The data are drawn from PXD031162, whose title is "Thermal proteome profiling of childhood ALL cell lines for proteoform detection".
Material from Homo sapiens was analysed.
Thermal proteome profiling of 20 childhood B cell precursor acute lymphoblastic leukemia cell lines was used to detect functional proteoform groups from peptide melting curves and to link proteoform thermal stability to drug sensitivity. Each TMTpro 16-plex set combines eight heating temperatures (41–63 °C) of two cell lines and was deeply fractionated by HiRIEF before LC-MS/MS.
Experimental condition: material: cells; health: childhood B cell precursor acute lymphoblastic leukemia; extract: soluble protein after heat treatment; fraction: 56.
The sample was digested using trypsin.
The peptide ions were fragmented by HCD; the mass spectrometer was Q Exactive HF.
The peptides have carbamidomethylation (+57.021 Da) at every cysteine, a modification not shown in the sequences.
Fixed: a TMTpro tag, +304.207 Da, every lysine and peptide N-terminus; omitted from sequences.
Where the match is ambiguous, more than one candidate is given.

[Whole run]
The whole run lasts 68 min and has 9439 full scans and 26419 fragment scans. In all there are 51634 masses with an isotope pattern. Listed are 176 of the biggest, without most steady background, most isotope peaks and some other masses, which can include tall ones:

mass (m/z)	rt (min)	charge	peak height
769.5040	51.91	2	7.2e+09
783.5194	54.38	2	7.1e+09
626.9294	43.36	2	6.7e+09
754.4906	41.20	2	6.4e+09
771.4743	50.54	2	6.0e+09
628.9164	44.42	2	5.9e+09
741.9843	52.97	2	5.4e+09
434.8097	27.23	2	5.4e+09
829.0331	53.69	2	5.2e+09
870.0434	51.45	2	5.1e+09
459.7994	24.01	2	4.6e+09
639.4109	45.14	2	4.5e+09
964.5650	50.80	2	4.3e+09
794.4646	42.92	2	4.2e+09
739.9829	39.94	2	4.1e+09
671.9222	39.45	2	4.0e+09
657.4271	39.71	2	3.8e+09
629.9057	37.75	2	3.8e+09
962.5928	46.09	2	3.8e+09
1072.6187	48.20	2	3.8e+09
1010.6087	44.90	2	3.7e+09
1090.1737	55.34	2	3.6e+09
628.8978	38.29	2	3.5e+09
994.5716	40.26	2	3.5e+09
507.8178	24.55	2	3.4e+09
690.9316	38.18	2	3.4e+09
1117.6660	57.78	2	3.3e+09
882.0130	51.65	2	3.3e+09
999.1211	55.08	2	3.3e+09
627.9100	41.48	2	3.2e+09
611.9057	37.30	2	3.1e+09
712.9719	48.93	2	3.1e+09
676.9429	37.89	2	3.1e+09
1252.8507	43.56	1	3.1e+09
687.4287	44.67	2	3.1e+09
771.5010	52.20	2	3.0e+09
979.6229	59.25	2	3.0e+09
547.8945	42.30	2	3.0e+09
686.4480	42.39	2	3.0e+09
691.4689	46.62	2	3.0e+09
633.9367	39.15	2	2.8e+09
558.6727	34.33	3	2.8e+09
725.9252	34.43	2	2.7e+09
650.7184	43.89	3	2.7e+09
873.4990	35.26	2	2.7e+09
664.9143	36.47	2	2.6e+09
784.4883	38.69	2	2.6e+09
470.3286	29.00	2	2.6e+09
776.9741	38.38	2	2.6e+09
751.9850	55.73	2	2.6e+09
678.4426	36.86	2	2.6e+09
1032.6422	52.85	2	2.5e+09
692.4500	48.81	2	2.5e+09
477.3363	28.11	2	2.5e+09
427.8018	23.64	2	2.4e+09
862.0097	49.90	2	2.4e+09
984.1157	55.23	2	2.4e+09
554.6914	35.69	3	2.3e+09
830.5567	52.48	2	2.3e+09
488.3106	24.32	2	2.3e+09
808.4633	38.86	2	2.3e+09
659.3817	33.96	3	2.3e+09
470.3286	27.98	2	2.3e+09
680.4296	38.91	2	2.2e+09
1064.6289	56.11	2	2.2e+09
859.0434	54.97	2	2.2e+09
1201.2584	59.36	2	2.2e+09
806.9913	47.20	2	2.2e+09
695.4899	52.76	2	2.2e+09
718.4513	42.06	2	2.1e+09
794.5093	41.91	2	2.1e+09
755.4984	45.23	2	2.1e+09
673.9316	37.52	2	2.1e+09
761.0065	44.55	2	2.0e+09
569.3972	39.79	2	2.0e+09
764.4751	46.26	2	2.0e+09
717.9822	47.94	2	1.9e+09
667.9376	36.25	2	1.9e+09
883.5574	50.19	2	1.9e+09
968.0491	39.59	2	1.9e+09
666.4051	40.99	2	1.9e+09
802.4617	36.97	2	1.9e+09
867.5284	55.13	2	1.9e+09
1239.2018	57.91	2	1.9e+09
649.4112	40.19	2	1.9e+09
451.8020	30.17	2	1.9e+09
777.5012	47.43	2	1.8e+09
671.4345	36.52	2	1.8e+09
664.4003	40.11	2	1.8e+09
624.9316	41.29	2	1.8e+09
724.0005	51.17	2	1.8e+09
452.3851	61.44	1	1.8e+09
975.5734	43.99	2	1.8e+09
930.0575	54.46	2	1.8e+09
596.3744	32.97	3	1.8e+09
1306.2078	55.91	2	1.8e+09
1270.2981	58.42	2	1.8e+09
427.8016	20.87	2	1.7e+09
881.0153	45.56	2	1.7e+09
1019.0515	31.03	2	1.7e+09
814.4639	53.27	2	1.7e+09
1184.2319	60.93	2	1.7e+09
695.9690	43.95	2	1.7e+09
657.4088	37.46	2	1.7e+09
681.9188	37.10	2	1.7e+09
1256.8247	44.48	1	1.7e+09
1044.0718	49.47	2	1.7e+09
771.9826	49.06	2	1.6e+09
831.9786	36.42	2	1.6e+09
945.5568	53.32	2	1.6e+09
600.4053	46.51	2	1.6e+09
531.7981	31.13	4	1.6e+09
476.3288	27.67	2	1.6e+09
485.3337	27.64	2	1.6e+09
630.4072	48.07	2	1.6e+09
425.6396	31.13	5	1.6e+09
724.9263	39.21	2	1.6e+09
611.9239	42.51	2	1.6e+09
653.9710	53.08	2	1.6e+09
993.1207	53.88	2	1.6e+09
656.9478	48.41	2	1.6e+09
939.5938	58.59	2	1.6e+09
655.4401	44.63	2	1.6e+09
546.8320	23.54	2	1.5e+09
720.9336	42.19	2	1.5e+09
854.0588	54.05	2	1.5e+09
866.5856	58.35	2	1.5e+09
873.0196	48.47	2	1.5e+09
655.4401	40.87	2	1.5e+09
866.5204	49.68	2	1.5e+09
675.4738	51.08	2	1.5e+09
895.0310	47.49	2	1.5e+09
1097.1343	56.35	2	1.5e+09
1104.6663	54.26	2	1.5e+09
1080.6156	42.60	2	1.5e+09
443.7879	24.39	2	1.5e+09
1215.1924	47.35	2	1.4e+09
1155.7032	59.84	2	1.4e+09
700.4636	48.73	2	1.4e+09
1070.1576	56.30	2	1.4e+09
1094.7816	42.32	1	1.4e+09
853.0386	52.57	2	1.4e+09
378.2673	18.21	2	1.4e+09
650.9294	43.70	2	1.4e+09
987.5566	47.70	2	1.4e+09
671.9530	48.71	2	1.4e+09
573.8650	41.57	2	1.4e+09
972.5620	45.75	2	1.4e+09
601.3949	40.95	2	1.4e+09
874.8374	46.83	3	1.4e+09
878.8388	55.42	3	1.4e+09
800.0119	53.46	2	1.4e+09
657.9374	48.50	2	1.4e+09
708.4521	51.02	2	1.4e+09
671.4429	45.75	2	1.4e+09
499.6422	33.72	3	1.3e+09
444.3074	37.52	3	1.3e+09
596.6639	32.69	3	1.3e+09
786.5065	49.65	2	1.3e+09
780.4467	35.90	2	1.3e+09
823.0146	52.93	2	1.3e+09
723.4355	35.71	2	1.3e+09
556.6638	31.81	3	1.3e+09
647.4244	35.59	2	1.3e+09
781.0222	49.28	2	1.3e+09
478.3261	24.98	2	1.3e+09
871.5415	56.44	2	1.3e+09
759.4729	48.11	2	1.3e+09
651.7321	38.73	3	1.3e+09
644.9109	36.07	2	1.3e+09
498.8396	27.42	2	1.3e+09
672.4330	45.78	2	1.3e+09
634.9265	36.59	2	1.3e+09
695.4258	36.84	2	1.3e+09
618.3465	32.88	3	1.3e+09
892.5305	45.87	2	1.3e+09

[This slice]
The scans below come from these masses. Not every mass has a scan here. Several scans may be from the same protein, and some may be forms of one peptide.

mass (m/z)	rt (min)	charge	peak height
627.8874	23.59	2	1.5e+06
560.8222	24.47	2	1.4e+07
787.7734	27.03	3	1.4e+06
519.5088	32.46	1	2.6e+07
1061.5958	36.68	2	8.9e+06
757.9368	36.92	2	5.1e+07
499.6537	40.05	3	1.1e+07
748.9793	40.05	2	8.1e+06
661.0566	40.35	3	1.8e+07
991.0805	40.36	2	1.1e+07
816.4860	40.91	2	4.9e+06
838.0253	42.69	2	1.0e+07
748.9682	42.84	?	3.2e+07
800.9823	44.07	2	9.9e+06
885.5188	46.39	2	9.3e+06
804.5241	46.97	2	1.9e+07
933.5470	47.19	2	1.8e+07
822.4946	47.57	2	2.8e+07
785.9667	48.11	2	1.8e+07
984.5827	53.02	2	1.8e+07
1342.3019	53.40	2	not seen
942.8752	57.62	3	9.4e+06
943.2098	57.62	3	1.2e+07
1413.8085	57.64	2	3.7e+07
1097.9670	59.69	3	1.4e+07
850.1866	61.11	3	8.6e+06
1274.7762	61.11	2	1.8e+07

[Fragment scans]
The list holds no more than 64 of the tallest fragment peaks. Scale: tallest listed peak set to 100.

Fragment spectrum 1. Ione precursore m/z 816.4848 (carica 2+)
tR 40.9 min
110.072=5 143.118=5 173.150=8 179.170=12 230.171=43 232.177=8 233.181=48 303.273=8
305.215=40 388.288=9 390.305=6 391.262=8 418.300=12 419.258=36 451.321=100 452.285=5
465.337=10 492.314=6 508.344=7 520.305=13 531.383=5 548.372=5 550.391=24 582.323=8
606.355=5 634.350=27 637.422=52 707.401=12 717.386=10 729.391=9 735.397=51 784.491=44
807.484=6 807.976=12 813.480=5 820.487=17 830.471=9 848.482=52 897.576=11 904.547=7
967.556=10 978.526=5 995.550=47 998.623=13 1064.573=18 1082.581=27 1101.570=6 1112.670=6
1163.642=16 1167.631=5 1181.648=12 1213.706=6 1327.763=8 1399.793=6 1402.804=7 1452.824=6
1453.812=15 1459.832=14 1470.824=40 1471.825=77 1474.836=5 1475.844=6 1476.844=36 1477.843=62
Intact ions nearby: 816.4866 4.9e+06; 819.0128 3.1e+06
Peptide candidates:
#1 NTNTLFSVK | high
Matched peaks: 305.215: tag ion | 391.262: a1 | 419.258: b1 | 451.321: y1 | 492.314: a2 | 520.305: b2 | 550.391: y2 | 606.355: a3 | 634.350: b3 | 637.422: y3 | 707.401: a4 | 717.386: b4-18 | 735.397: b4 | 784.491: y4 | 807.484: prec-18^2 | 807.976: prec-17^2 | 820.487: a5 | 830.471: b5-18 | 848.482: b5 | 897.576: y5 | 967.556: a6 | 978.526: b6-17 | 995.550: b6 | 998.623: y6 | 1064.573: b7-18 | 1082.581: b7 | 1112.670: y7 | 1163.642: b8-18 | 1181.648: b8 | 1213.706: y8

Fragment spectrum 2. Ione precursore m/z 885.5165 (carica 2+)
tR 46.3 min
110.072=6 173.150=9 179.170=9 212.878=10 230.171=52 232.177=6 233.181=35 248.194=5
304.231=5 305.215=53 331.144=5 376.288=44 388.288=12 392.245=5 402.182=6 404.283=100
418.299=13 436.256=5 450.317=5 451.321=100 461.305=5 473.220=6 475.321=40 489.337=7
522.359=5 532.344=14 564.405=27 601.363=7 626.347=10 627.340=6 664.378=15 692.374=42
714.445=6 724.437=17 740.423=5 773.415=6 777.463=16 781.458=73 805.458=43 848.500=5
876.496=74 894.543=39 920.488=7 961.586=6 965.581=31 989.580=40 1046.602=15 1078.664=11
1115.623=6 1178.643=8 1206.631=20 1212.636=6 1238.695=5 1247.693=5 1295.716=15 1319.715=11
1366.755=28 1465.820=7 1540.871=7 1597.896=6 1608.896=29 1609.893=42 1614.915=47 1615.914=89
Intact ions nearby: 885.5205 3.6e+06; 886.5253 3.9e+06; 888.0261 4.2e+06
Peptide candidates:
#1 VAGCLALGCIK | high
Matched peaks: 305.215: tag ion | 331.144: internal-GCL | 376.288: a1 | 402.182: internal-AGCL | 404.283: b1 | 451.321: y1 | 475.321: b2 | 532.344: b3 | 564.405: y2 | 664.378: a4 | 692.374: b4 | 724.437: y3 | 777.463: a5 | 781.458: y4 | 805.458: b5 | 848.500: a6 | 876.496: b6 | 894.543: y5 | 961.586: a7 | 965.581: y6 | 989.580: b7 | 1046.602: b8 | 1078.664: y7 | 1178.643: a9 | 1206.631: b9 | 1238.695: y8 | 1295.716: y9 | 1319.715: b10 | 1366.755: y10

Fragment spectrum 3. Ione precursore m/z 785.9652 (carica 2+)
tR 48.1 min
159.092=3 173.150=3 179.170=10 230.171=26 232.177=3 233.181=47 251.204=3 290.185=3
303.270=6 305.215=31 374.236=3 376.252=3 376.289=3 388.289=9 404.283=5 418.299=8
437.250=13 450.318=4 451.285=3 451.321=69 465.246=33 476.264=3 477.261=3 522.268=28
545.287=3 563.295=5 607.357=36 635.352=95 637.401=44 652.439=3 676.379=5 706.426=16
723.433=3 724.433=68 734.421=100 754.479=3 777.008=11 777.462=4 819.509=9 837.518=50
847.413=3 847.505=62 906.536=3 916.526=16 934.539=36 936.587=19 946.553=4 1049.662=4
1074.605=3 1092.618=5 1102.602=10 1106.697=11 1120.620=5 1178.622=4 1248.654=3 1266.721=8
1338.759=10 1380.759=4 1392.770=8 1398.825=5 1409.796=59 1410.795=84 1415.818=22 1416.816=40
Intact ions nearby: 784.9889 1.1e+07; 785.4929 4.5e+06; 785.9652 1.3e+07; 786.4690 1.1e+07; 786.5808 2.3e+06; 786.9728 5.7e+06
Peptide candidates:
#1 CGLVLSWK | high
Matched peaks: 159.092: immonium W | 305.215: tag ion | 437.250: a1 | 451.321: y1 | 465.246: b1 | 522.268: b2 | 607.357: a3 | 635.352: b3 | 637.401: y2 | 706.426: y3-18 | 724.433: y3 | 734.421: b4 | 777.462: prec-17^2 | 819.509: y4-18 | 837.518: y4 | 847.505: b5 | 906.536: a6 | 916.526: b6-18 | 934.539: b6 | 936.587: y5 | 1049.662: y6 | 1092.618: a7 | 1102.602: b7-18 | 1106.697: y7 | 1120.620: b7

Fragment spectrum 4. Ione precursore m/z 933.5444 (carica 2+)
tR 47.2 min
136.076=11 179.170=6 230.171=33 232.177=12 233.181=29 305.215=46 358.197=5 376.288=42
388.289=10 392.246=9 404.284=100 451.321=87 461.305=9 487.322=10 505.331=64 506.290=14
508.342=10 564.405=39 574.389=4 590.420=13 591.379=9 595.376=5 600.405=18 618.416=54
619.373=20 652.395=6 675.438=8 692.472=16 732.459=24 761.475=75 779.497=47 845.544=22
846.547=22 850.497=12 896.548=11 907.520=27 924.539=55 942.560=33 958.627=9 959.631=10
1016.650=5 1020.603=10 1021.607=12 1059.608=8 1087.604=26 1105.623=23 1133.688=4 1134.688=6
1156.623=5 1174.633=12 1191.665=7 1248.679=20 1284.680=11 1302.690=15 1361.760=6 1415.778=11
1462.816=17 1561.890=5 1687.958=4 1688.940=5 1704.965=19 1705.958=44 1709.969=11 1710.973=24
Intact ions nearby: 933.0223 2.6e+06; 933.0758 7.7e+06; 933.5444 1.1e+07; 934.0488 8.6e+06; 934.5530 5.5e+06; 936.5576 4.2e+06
Peptide candidates:
#1 VTIE[Methyl]YYSQLK | fairly high
Matched peaks: 136.076: immonium Y | 305.215: tag ion | 358.197: internal-TIE[Methyl] | 376.288: a1 | 404.284: b1 | 451.321: y1 | 487.322: b2-18 | 505.331: b2 | 564.405: y2 | 590.420: a3 | 600.405: b3-18 | 618.416: b3 | 675.438: y3-17 | 761.475: b4 | 779.497: y4 | 896.548: a5 | 924.539: b5 | 942.560: y5 | 1059.608: a6 | 1087.604: b6 | 1105.623: y6 | 1156.623: b7-18 | 1174.633: b7 | 1248.679: y7 | 1284.680: b8-18 | 1302.690: b8 | 1361.760: y8 | 1415.778: b9 | 1462.816: y9

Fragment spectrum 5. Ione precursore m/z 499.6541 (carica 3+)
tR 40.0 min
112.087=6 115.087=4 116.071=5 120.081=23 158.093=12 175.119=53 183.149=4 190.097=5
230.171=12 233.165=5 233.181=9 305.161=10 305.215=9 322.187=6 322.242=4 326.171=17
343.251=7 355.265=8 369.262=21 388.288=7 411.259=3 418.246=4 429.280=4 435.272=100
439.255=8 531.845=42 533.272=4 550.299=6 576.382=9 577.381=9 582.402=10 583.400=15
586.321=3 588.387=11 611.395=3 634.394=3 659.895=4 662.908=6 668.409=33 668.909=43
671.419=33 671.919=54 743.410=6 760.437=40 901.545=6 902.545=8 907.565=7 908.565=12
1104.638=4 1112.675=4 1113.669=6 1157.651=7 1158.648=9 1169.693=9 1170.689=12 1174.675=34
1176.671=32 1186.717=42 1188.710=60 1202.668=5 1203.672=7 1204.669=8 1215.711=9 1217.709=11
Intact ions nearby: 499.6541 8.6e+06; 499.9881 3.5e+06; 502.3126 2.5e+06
Peptide candidates:
#1 KPLDLFR | high
Matched peaks: 112.087: immonium R-17 | 120.081: immonium F | 158.093: y1-17 | 175.119: y1 | 305.161: y2-17 | 305.215: tag ion | 322.187: y2 | 326.171: internal-PLD | 369.262: b1^2 | 418.246: y3-17 | 435.272: y3 | 439.255: internal-PLDL | 531.845: b4^2 | 533.272: y4-17 | 550.299: y4 | 586.321: internal-PLDLF | 588.387: b5^2 | 743.410: y6-17 | 760.437: y6

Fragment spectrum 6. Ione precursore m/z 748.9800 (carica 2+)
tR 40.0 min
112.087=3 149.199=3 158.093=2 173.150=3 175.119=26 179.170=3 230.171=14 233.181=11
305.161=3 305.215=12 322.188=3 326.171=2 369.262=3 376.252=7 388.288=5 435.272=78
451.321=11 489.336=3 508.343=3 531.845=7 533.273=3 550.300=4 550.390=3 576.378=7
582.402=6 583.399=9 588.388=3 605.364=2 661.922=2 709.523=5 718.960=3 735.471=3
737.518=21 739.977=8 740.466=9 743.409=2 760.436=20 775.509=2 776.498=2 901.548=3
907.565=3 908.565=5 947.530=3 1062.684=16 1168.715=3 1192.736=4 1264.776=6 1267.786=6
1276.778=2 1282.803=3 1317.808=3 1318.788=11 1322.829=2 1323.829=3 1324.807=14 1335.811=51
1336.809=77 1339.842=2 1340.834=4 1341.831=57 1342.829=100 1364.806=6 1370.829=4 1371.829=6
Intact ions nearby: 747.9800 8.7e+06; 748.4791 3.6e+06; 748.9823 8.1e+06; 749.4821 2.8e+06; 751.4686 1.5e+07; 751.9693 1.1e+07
Same neutral mass as scan 5, in a different charge state and at about the same time. Shared peaks include scan 5's b4^2, b5^2, y1, y2, y3, y4 and y6.
Peptide candidates:
#1 KPLDLFR | fairly high
Matched peaks: 112.087: immonium R-17 | 158.093: y1-17 | 175.119: y1 | 305.161: y2-17 | 305.215: tag ion | 322.188: y2 | 326.171: internal-PLD | 435.272: y3 | 531.845: b4^2 | 533.273: y4-17 | 550.300: y4 | 588.388: b5^2 | 661.922: b6^2 | 709.523: a1 | 737.518: b1 | 739.977: prec-18^2 | 740.466: prec-17^2 | 743.409: y6-17 | 760.436: y6 | 1062.684: b4 | 1322.829: b6 | 1323.829: b6 isotope

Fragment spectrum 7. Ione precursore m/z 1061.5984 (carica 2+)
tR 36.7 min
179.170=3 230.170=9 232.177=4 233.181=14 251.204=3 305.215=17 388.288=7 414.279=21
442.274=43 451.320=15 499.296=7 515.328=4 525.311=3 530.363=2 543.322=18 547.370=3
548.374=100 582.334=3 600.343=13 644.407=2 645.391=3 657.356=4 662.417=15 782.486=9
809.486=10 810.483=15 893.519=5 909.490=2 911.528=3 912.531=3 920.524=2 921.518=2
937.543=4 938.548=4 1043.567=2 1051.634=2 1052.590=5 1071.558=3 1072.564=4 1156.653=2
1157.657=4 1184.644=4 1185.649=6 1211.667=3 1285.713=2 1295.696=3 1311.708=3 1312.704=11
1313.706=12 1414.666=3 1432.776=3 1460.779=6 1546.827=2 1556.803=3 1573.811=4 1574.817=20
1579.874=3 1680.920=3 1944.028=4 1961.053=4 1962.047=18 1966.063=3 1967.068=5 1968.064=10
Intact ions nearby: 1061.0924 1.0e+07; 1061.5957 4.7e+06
Peptide candidates:
#1 HTGPITCLQFNPK isolated at M+1 | high
Matched peaks: 305.215: tag ion | 414.279: a1 | 442.274: b1 | 451.320: y1 | 515.328: a2 | 525.311: b2-18 | 530.363: y2-18 | 543.322: b2 | 548.374: y2 | 582.334: b3-18 | 600.343: b3 | 644.407: y3-18 | 645.391: y3-17 | 662.417: y3 | 782.486: a5 | 809.486: y4 | 810.483: b5 | 893.519: b6-18 | 911.528: b6 | 912.531: b6 isotope | 920.524: y5-17 | 937.543: y5 | 938.548: y5 isotope | 1043.567: a7 | 1071.558: b7 | 1072.564: b7 isotope | 1156.653: a8 | 1157.657: a8 isotope | 1184.644: b8 | 1185.649: b8 isotope | 1311.708: y8 | 1312.704: b9 | 1313.706: b9 isotope | 1573.811: b11 | 1574.817: b11 isotope

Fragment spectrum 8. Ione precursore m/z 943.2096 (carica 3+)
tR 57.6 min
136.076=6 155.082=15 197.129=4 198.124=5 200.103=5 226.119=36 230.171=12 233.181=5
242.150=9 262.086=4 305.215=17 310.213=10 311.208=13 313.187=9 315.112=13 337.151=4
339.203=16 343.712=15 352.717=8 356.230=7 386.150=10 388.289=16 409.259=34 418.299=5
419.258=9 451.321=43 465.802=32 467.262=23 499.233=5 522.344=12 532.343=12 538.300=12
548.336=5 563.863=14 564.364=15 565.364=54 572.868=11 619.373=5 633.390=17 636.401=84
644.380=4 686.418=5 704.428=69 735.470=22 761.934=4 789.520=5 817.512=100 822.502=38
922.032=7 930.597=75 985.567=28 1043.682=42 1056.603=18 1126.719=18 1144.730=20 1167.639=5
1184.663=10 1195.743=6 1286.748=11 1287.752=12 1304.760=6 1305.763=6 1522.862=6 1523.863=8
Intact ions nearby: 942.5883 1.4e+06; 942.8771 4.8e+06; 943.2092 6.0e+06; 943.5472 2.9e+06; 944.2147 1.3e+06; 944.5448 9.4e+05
Peptide candidates:
#1 NLTALLLTCPGALQAYSVANK isolated at M+1 | high
Matched peaks: 136.076: immonium Y | 155.082: internal-PG | 200.103: internal-QA | 226.119: internal-PGA | 242.150: internal-LQ | 262.086: internal-TC | 305.215: tag ion | 313.187: internal-ALQ | 315.112: internal-CPG | 339.203: internal-PGAL | 386.150: internal-CPGA | 419.258: b1 | 451.321: y1 | 467.262: internal-PGALQ | 532.343: b2 | 538.300: internal-PGALQA | 548.336: y2-17 | 565.364: y2 | 619.373: y3-17 | 633.390: b3 | 636.401: y3 | 686.418: b4-18 | 704.428: b4 | 735.470: y4 | 761.934: y12^2 | 789.520: a5 | 817.512: b5 | 822.502: y5 | 930.597: b6 | 985.567: y6 | 1043.682: b7 | 1056.603: y7 | 1126.719: b8-18 | 1144.730: b8 | 1167.639: y8-17 | 1184.663: y8 | 1286.748: b9-18 | 1287.752: b9-18 isotope | 1304.760: b9 | 1305.763: b9 isotope | 1522.862: y12 | 1523.863: y12 isotope

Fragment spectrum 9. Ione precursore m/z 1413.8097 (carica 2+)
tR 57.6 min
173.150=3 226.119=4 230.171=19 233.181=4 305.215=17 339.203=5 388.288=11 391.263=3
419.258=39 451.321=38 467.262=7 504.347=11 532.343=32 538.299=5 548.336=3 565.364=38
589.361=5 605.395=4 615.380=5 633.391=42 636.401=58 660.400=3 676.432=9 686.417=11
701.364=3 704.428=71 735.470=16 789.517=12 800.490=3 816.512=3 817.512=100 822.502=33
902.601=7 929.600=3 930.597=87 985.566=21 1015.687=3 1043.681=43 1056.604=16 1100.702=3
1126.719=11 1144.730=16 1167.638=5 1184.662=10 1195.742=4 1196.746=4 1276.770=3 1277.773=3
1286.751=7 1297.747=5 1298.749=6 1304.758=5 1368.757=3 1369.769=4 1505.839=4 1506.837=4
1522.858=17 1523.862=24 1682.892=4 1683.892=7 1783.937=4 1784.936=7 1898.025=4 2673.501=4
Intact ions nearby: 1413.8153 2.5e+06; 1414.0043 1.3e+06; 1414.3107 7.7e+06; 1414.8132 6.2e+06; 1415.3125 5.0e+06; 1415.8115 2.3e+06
Peptide candidates:
#1 NLTALLLTCPGALQAYSVANK | high
Matched peaks: 226.119: internal-PGA | 305.215: tag ion | 339.203: internal-PGAL | 391.263: a1 | 419.258: b1 | 451.321: y1 | 467.262: internal-PGALQ | 504.347: a2 | 532.343: b2 | 538.299: internal-PGALQA | 548.336: y2-17 | 565.364: y2 | 605.395: a3 | 615.380: b3-18 | 633.391: b3 | 636.401: y3 | 676.432: a4 | 686.417: b4-18 | 704.428: b4 | 735.470: y4 | 789.517: a5 | 800.490: b5-17 | 817.512: b5 | 822.502: y5 | 902.601: a6 | 930.597: b6 | 985.566: y6 | 1015.687: a7 | 1043.681: b7 | 1056.604: y7 | 1126.719: b8-18 | 1144.730: b8 | 1167.638: y8-17 | 1184.662: y8 | 1276.770: a9 | 1277.773: a9 isotope | 1286.751: b9-18 | 1297.747: y9 | 1298.749: y9 isotope | 1304.758: b9 | 1505.839: y12-17 | 1506.837: y12-17 isotope | 1522.858: y12 | 1523.862: y12 isotope | 1682.892: y13 | 1683.892: y13 isotope | 1783.937: y14 | 1784.936: y14 isotope

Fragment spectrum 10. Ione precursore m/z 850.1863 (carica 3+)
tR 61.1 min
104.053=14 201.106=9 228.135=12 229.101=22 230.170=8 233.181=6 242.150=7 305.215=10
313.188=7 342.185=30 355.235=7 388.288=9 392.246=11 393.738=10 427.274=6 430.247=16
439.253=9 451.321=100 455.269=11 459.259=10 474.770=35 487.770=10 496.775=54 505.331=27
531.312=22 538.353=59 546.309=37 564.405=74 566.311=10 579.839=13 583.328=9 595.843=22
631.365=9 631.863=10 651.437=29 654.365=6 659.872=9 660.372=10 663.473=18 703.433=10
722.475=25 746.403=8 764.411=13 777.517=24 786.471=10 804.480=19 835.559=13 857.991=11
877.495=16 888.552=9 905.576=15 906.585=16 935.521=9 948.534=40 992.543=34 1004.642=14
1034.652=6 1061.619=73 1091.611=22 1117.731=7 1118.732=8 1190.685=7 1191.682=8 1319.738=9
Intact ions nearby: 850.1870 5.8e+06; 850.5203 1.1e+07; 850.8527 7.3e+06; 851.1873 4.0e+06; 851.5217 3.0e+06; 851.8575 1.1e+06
Peptide candidates:
#1 SLPTTMGVVAGILVQNVLK | high
Matched peaks: 104.053: immonium M | 228.135: internal-VAG | 242.150: internal-AGI | 305.215: tag ion | 355.235: internal-AGIL | 392.246: b1 | 451.321: y1 | 505.331: b2 | 564.405: y2 | 663.473: y3 | 703.433: b4 | 777.517: y4 | 786.471: b5-18 | 804.480: b5 | 888.552: y5-17 | 905.576: y5 | 906.585: y5 isotope | 935.521: b6 | 992.543: b7 | 1004.642: y6 | 1091.611: b8 | 1117.731: y7 | 1118.732: y7 isotope | 1190.685: b9 | 1191.682: b9 isotope

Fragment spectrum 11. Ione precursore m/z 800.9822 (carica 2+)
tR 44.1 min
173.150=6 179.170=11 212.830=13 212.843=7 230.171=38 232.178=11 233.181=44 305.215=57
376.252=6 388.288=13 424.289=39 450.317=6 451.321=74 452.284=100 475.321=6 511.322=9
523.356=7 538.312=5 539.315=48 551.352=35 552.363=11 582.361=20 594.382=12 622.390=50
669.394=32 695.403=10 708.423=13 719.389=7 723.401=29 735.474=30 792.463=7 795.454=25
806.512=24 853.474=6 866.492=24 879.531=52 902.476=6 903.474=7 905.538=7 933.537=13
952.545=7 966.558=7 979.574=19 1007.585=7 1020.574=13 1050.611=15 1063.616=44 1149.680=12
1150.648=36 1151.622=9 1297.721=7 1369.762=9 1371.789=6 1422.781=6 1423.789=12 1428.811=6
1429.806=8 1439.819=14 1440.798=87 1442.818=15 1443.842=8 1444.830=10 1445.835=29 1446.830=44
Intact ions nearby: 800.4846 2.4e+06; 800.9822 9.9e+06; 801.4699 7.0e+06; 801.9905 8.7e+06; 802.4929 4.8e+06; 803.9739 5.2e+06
Peptide candidates:
#1 FVALASNE[Methyl]K | fairly high
Matched peaks: 305.215: tag ion | 424.289: a1 | 451.321: y1 | 452.284: b1 | 523.356: a2 | 551.352: b2 | 594.382: y2 | 622.390: b3 | 708.423: y3 | 735.474: b4 | 792.463: prec-17^2 | 795.454: y4 | 806.512: b5 | 866.492: y5 | 979.574: y6 | 1007.585: b7 | 1050.611: y7 | 1149.680: y8 | 1150.648: b8

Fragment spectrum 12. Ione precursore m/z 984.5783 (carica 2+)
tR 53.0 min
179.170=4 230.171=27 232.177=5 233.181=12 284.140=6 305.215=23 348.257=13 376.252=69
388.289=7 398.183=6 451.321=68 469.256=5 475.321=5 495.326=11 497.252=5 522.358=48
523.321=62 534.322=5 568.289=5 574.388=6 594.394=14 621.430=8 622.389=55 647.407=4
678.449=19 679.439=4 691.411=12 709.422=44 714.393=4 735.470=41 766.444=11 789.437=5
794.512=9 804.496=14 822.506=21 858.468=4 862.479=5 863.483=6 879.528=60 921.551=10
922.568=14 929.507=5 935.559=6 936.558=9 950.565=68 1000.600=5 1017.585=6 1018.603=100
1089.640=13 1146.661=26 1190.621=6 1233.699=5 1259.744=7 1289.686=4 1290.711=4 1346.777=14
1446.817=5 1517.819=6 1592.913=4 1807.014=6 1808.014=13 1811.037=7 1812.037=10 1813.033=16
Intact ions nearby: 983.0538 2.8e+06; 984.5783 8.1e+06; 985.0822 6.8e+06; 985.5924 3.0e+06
Peptide candidates:
#1 AFVSLGAPWGGVAK | fairly high
Matched peaks: 284.140: internal-PW | 305.215: tag ion | 348.257: a1 | 376.252: b1 | 398.183: internal-PWGG | 451.321: y1 | 495.326: a2 | 497.252: internal-PWGGV | 522.358: y2 | 523.321: b2 | 568.289: internal-PWGGVA | 594.394: a3 | 621.430: y3 | 622.389: b3 | 678.449: y4 | 691.411: b4-18 | 709.422: b4 | 735.470: y5 | 794.512: a5 | 804.496: b5-18 | 822.506: b5 | 879.528: b6 | 921.551: y6 | 922.568: a7 | 950.565: b7 | 1018.603: y7 | 1089.640: y8 | 1146.661: y9 | 1233.699: b9 | 1259.744: y10 | 1290.711: b10 | 1346.777: y11 | 1446.817: b12 | 1592.913: y13

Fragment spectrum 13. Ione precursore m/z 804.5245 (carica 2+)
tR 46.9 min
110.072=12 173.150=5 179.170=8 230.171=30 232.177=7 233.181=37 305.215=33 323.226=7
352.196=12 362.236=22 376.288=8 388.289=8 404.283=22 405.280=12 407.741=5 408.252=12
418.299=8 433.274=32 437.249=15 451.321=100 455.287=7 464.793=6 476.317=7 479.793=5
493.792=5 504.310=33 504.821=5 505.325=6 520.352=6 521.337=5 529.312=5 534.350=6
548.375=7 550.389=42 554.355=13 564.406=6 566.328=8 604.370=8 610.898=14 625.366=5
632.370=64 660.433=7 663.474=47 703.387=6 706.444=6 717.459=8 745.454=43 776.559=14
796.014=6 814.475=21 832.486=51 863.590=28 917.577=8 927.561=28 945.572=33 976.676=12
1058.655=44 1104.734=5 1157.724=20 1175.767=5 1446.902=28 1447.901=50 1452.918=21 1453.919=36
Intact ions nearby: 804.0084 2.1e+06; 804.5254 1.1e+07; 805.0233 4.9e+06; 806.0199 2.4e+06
Peptide candidates:
#1 GAAQLSILVK | high
Matched peaks: 305.215: tag ion | 362.236: b1 | 405.280: a2 | 433.274: b2 | 451.321: y1 | 476.317: a3 | 504.310: b3 | 550.389: y2 | 632.370: b4 | 663.474: y3 | 717.459: a5 | 745.454: b5 | 776.559: y4 | 796.014: prec-17^2 | 814.475: b6-18 | 832.486: b6 | 863.590: y5 | 917.577: a7 | 927.561: b7-18 | 945.572: b7 | 976.676: y6 | 1058.655: b8 | 1104.734: y7 | 1157.724: b9 | 1175.767: y8

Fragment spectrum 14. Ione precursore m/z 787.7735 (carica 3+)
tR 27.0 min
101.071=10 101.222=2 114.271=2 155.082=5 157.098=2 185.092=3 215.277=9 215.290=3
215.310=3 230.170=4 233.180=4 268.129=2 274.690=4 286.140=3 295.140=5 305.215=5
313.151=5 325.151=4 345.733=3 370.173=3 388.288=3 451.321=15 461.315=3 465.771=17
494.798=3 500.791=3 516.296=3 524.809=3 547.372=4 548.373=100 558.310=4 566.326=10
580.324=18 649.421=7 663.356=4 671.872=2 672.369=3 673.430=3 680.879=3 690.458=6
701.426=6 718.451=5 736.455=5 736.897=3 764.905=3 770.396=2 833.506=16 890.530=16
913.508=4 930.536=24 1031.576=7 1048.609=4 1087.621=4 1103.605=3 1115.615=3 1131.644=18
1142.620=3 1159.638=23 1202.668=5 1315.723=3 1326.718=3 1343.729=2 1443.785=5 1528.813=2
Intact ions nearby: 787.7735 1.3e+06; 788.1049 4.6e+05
Peptide candidates:
#1 RGSLPDTQPSQGPSTPK | high
Matched peaks: 101.071: immonium Q | 155.082: internal-GP | 157.098: internal-PS-28 | 185.092: internal-PS | 268.129: internal-PST-18 | 274.690: y2^2 | 286.140: internal-PST | 295.140: internal-QPS-18 | 305.215: tag ion | 313.151: internal-QPS | 370.173: internal-PSQG | 451.321: y1 | 461.315: b1 | 465.771: b6^2 | 500.791: y7-18^2 | 516.296: b7^2 | 548.373: y2 | 580.324: b8^2 | 649.421: y3 | 663.356: b10-18^2 | 672.369: b10^2 | 690.458: a4 | 701.426: b4-17 | 718.451: b4 | 736.455: y4 | 764.905: b12^2 | 833.506: y5 | 890.530: y6 | 913.508: b6-17 | 930.536: b6 | 1031.576: b7 | 1087.621: y8-18 | 1131.644: a8 | 1142.620: b8-17 | 1159.638: b8 | 1202.668: y9 | 1315.723: a10 | 1343.729: b10 | 1528.813: b12

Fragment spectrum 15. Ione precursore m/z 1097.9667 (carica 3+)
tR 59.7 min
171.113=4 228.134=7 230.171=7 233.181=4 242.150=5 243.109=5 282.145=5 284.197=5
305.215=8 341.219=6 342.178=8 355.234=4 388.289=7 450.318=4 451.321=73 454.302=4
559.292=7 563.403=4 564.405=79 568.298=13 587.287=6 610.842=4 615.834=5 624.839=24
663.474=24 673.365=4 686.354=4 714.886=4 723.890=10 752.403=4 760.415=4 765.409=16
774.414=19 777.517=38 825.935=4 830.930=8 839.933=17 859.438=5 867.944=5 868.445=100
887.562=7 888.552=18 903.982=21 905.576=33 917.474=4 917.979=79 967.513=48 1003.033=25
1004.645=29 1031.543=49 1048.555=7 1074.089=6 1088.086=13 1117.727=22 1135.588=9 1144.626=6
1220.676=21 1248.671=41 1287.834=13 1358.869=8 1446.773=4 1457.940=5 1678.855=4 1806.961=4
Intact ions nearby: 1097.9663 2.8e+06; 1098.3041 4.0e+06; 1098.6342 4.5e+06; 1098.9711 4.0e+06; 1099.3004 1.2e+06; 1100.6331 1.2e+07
Against scan 10, this peptide measures about 743.34 Da heavier. The peaks in common include that scan's y1, y2, y3, y4, y5, y6 and y7. Moved by the same mass: that scan's b1 to 1135.588 (b8 here), b2 to 1248.671 (b9 here), b4 to 1446.773 (b11 here), b6 to 1678.855 (b13 here).
Peptide candidates:
#1 REGVCAASLPTTMGVVAGILVQNVLK | high
Matched peaks: 171.113: internal-VA | 228.134: internal-VQ | 242.150: internal-AGI | 243.109: internal-QN | 284.197: internal-GIL | 305.215: tag ion | 341.219: internal-LVQ | 342.178: internal-VQN | 355.234: internal-AGIL | 451.321: y1 | 454.302: internal-ILVQ | 559.292: b8-18^2 | 564.405: y2 | 568.298: b8^2 | 587.287: internal-PTTMGV | 615.834: b9-18^2 | 624.839: b9^2 | 663.474: y3 | 673.365: b10^2 | 714.886: b11-18^2 | 723.890: b11^2 | 765.409: b12-18^2 | 774.414: b12^2 | 777.517: y4 | 830.930: b13-18^2 | 839.933: b13^2 | 859.438: b14-18^2 | 868.445: b14^2 | 888.552: y5-17 | 905.576: y5 | 917.979: b15^2 | 967.513: b16^2 | 1003.033: b17^2 | 1004.645: y6 | 1031.543: b18^2 | 1048.555: b7 | 1088.086: b19^2 | 1117.727: y7 | 1135.588: b8 | 1144.626: b20^2 | 1220.676: a9 | 1248.671: b9 | 1287.834: y9 | 1358.869: y10 | 1446.773: b11 | 1457.940: y11 | 1678.855: b13

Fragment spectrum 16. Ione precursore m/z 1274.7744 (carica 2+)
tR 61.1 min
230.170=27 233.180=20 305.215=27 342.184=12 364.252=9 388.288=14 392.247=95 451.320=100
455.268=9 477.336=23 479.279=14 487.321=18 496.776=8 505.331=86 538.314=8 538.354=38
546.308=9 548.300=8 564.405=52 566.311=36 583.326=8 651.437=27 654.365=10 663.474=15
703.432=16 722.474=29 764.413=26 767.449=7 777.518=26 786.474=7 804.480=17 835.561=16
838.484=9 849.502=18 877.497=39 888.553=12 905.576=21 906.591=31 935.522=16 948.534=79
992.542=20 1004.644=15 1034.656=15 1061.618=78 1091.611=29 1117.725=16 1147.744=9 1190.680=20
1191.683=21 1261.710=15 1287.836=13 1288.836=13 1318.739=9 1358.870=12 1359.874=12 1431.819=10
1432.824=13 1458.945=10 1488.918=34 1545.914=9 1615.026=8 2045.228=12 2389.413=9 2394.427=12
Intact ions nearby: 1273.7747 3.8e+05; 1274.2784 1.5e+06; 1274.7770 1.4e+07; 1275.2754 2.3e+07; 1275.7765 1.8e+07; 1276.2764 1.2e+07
Same neutral mass as scan 10, in a different charge state and at about the same time. The peaks in common include that scan's b9, y1, y2, y3, y4, y5, y6 and y7.
Peptide candidates:
#1 SLPTTMGVVAGILVQNVLK | high
Matched peaks: 305.215: tag ion | 364.252: a1 | 392.247: b1 | 451.320: y1 | 477.336: a2 | 487.321: b2-18 | 505.331: b2 | 564.405: y2 | 663.474: y3 | 703.432: b4 | 777.518: y4 | 786.474: b5-18 | 804.480: b5 | 888.553: y5-17 | 905.576: y5 | 935.522: b6 | 992.542: b7 | 1004.644: y6 | 1091.611: b8 | 1117.725: y7 | 1190.680: b9 | 1191.683: b9 isotope | 1261.710: b10 | 1287.836: y9 | 1288.836: y9 isotope | 1318.739: b11 | 1358.870: y10 | 1359.874: y10 isotope | 1431.819: b12 | 1432.824: b12 isotope

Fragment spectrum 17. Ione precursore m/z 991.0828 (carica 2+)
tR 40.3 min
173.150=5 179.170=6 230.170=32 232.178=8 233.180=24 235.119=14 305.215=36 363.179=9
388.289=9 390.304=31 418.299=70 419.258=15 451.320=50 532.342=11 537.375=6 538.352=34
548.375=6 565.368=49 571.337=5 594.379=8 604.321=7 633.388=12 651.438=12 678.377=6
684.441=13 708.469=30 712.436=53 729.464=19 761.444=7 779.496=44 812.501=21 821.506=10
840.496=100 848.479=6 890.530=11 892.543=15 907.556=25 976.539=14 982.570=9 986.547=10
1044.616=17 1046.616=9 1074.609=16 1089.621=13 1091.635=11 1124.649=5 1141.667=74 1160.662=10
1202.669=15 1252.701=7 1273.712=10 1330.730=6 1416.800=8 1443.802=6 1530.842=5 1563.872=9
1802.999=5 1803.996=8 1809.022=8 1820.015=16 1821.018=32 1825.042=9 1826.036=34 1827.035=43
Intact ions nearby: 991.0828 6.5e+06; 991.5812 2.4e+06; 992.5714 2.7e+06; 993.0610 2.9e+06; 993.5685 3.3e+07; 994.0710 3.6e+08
Peptide candidates:
#1 LFFQPHQAGLSK | high
Matched peaks: 235.119: internal-PH | 305.215: tag ion | 363.179: internal-QPH | 390.304: a1 | 418.299: b1 | 451.320: y1 | 537.375: a2 | 538.352: y2 | 565.368: b2 | 571.337: y8^2 | 604.321: internal-PHQAGL | 651.438: y3 | 684.441: a3 | 712.436: b3 | 779.496: y5 | 812.501: a4 | 840.496: b4 | 890.530: y6-17 | 907.556: y6 | 982.570: prec-17^2 | 1044.616: y7 | 1046.616: a6 | 1074.609: b6 | 1124.649: y8-17 | 1141.667: y8 | 1202.669: b7 | 1252.701: y9-17 | 1273.712: b8 | 1330.730: b9 | 1416.800: y10 | 1443.802: b10 | 1530.842: b11 | 1563.872: y11

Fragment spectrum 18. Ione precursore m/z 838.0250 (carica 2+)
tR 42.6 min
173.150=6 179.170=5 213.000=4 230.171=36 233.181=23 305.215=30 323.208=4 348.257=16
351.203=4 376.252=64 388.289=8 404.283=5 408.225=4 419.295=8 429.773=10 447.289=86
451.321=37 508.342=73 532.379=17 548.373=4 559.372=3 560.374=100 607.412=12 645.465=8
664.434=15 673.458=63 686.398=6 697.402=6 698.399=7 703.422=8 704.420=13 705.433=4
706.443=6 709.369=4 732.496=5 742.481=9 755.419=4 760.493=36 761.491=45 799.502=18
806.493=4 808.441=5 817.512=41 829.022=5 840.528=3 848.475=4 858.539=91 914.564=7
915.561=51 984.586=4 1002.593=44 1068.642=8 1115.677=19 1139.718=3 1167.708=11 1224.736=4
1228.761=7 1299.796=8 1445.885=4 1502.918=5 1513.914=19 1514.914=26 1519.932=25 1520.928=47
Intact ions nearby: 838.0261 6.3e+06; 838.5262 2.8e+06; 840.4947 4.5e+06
Peptide candidates:
#1 AALLSGPPGVGK | high
Matched peaks: 305.215: tag ion | 348.257: a1 | 351.203: internal-PPGV | 376.252: b1 | 408.225: internal-PPGVG | 419.295: a2 | 429.773: y6^2 | 447.289: b2 | 451.321: y1 | 508.342: y2 | 532.379: a3 | 560.374: b3 | 607.412: y3 | 645.465: a4 | 664.434: y4 | 673.458: b4 | 732.496: a5 | 742.481: b5-18 | 760.493: b5 | 761.491: y5 | 799.502: b6-18 | 817.512: b6 | 829.022: prec-18^2 | 858.539: y6 | 914.564: b7 | 915.561: y7 | 984.586: y8-18 | 1002.593: y8 | 1068.642: b9 | 1115.677: y9 | 1139.718: a10 | 1167.708: b10 | 1224.736: b11 | 1228.761: y10 | 1299.796: y11

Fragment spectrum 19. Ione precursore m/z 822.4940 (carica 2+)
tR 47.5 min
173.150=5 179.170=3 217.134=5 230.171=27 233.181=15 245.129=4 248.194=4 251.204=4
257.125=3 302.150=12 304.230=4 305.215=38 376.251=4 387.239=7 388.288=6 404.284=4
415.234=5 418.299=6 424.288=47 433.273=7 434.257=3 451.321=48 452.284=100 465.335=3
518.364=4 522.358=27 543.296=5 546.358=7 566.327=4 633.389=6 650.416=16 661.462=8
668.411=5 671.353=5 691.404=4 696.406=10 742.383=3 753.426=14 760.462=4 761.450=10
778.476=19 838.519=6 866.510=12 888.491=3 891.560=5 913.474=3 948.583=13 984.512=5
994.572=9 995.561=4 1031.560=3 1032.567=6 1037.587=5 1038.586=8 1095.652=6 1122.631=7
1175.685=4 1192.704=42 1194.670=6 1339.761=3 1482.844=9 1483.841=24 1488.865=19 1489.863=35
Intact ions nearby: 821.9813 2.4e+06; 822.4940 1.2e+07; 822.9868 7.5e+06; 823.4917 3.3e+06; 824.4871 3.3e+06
Peptide candidates:
#1 FPFGIQQAK | high
Matched peaks: 217.134: internal-PF-28 | 245.129: internal-PF | 257.125: internal-QQ | 302.150: internal-PFG | 305.215: tag ion | 415.234: internal-PFGI | 424.288: a1 | 451.321: y1 | 452.284: b1 | 522.358: y2 | 543.296: internal-PFGIQ | 633.389: y3-17 | 650.416: y3 | 668.411: a3 | 671.353: internal-PFGIQQ | 696.406: b3 | 753.426: b4 | 760.462: y4-18 | 761.450: y4-17 | 778.476: y4 | 838.519: a5 | 866.510: b5 | 891.560: y5 | 948.583: y6 | 994.572: b6 | 1095.652: y7 | 1122.631: b7 | 1175.685: y8-17 | 1192.704: y8

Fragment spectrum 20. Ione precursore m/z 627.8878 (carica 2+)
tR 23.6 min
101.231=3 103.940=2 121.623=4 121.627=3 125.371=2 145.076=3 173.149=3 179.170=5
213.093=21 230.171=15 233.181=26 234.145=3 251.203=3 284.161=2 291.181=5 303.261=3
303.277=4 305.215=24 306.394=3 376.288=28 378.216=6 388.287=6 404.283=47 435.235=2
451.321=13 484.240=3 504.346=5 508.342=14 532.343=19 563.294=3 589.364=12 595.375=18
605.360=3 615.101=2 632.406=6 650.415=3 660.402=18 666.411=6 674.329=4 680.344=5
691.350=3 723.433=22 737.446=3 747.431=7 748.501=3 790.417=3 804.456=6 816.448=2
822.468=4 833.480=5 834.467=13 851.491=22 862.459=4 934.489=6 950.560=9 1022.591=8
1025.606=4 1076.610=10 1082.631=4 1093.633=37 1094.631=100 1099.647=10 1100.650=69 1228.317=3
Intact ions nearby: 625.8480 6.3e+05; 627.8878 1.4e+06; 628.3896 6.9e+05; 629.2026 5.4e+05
Peptide candidates:
#1 VQGASGK | high
Matched peaks: 305.215: tag ion | 376.288: a1 | 404.283: b1 | 451.321: y1 | 504.346: a2 | 508.342: y2 | 532.343: b2 | 589.364: b3 | 595.375: y3 | 632.406: a4 | 660.402: b4 | 666.411: y4 | 723.433: y5 | 747.431: b5 | 804.456: b6 | 833.480: y6-18 | 834.467: y6-17 | 851.491: y6

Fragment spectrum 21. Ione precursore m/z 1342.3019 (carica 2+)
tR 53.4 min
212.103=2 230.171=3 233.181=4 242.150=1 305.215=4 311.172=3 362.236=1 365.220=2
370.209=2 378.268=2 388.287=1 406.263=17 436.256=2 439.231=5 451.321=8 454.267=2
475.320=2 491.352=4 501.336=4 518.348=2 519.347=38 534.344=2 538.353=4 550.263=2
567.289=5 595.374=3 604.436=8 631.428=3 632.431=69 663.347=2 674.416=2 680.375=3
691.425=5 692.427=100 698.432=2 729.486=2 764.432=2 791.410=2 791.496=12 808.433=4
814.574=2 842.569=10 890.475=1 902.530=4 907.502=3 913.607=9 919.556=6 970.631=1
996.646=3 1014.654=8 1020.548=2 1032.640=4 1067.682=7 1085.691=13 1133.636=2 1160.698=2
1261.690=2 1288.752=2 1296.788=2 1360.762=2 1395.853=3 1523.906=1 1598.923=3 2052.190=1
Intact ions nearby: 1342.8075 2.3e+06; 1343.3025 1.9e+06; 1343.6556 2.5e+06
Peptide candidates:
#1 TIIPLATAPNVQQIQVPGSK | high
Matched peaks: 212.103: internal-PN | 242.150: internal-QI | 305.215: tag ion | 311.172: internal-PNV | 370.209: internal-QQI | 378.268: a1 | 406.263: b1 | 439.231: internal-PNVQ | 451.321: y1 | 454.267: internal-PLATA | 491.352: a2 | 501.336: b2-18 | 519.347: b2 | 538.353: y2 | 567.289: internal-PNVQQ | 595.374: y3 | 604.436: a3 | 632.431: b3 | 674.416: y4-18 | 680.375: internal-PNVQQI | 692.427: y4 | 729.486: b4 | 791.496: y5 | 814.574: a5 | 842.569: b5 | 902.530: y6-17 | 913.607: b6 | 919.556: y6 | 996.646: b7-18 | 1014.654: b7 | 1032.640: y7 | 1067.682: b8-18 | 1085.691: b8 | 1160.698: y8 | 1288.752: y9 | 1296.788: b10 | 1395.853: b11 | 1523.906: b12 | 1598.923: y12 | 2052.190: y17

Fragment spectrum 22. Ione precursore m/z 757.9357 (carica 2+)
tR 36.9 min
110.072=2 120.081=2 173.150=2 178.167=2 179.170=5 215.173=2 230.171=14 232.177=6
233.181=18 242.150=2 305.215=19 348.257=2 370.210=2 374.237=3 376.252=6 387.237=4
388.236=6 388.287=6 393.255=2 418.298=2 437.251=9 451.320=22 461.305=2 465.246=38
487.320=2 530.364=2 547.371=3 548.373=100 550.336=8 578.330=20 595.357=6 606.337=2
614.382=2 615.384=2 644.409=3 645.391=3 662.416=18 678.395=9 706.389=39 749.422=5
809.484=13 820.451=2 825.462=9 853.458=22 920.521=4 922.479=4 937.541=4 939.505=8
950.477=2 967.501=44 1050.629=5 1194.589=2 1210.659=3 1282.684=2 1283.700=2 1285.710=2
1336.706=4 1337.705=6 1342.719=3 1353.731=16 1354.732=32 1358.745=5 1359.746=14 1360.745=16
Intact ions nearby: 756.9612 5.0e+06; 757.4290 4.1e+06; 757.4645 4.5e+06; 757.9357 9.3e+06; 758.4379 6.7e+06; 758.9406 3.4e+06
Peptide candidates:
#1 CLQFNPK | high
Matched peaks: 120.081: immonium F | 242.150: internal-LQ | 305.215: tag ion | 437.251: a1 | 451.320: y1 | 465.246: b1 | 530.364: y2-18 | 548.373: y2 | 550.336: a2 | 578.330: b2 | 644.409: y3-18 | 645.391: y3-17 | 662.416: y3 | 678.395: a3 | 706.389: b3 | 749.422: prec-17^2 | 809.484: y4 | 825.462: a4 | 853.458: b4 | 920.521: y5-17 | 937.541: y5 | 939.505: a5 | 950.477: b5-17 | 967.501: b5 | 1050.629: y6

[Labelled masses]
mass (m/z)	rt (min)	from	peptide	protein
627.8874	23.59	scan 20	VQGASGK	RBM25
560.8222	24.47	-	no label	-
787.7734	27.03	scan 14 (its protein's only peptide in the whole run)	RGSLPDTQPSQGPSTPK	KIF18B (rests on one peptide)
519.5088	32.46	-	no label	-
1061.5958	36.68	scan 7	HTGPITCLQFNPK isolated at M+1	WDR82
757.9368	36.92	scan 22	CLQFNPK	WDR82
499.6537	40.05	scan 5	KPLDLFR	ARID1B
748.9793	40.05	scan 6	KPLDLFR	ARID1B
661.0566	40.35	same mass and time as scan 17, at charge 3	LFFQPHQAGLSK	UBA5
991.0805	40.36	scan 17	LFFQPHQAGLSK	UBA5
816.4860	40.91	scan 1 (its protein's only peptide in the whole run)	NTNTLFSVK	SATB1 (rests on one peptide)
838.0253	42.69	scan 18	AALLSGPPGVGK	RFC1
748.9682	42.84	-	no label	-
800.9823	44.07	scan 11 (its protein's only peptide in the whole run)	FVALASNE[Methyl]K	DFFA (rests on one peptide)
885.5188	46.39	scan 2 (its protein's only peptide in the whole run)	VAGCLALGCIK	RIPOR1 (rests on one peptide)
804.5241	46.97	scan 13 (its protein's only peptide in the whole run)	GAAQLSILVK	TUBGCP4 (rests on one peptide)
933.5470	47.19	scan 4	VTIE[Methyl]YYSQLK	ALDH9A1
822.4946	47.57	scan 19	FPFGIQQAK	ARID1B
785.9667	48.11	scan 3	CGLVLSWK	RBM25
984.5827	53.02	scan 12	AFVSLGAPWGGVAK	PLA2G15
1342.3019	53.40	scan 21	TIIPLATAPNVQQIQVPGSK	LIN54
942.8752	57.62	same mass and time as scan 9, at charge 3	NLTALLLTCPGALQAYSVANK	PIK3AP1
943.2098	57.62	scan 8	NLTALLLTCPGALQAYSVANK isolated at M+1	PIK3AP1
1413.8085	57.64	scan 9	NLTALLLTCPGALQAYSVANK	PIK3AP1
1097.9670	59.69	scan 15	REGVCAASLPTTMGVVAGILVQNVLK	UBA5
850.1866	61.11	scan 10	SLPTTMGVVAGILVQNVLK	UBA5
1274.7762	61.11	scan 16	SLPTTMGVVAGILVQNVLK	UBA5

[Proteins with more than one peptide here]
- Scans 3 and 20: 2 peptides of RNA-binding protein 25 (RBM25, P49756). These scans cover residues 110-117 and 119-125 of its 843 residues.
- Scans 5, 6 and 19: 2 peptides of AT-rich interactive domain-containing protein 1B (ARID1B, Q8NFD5). These scans cover residues 1166-1172 and 1973-1981 of its 2319 residues.
- Scans 7 and 22: 2 peptides of WD repeat-containing protein 82 (WDR82, Q6UXN9). These scans cover residues 281-293 of its 313 residues.
- Scans 10, 15, 16 and 17: 3 peptides of Ubiquitin-like modifier-activating enzyme 5 (UBA5, Q9GZZ9). These scans cover residues 116-127 and 246-271 of its 404 residues.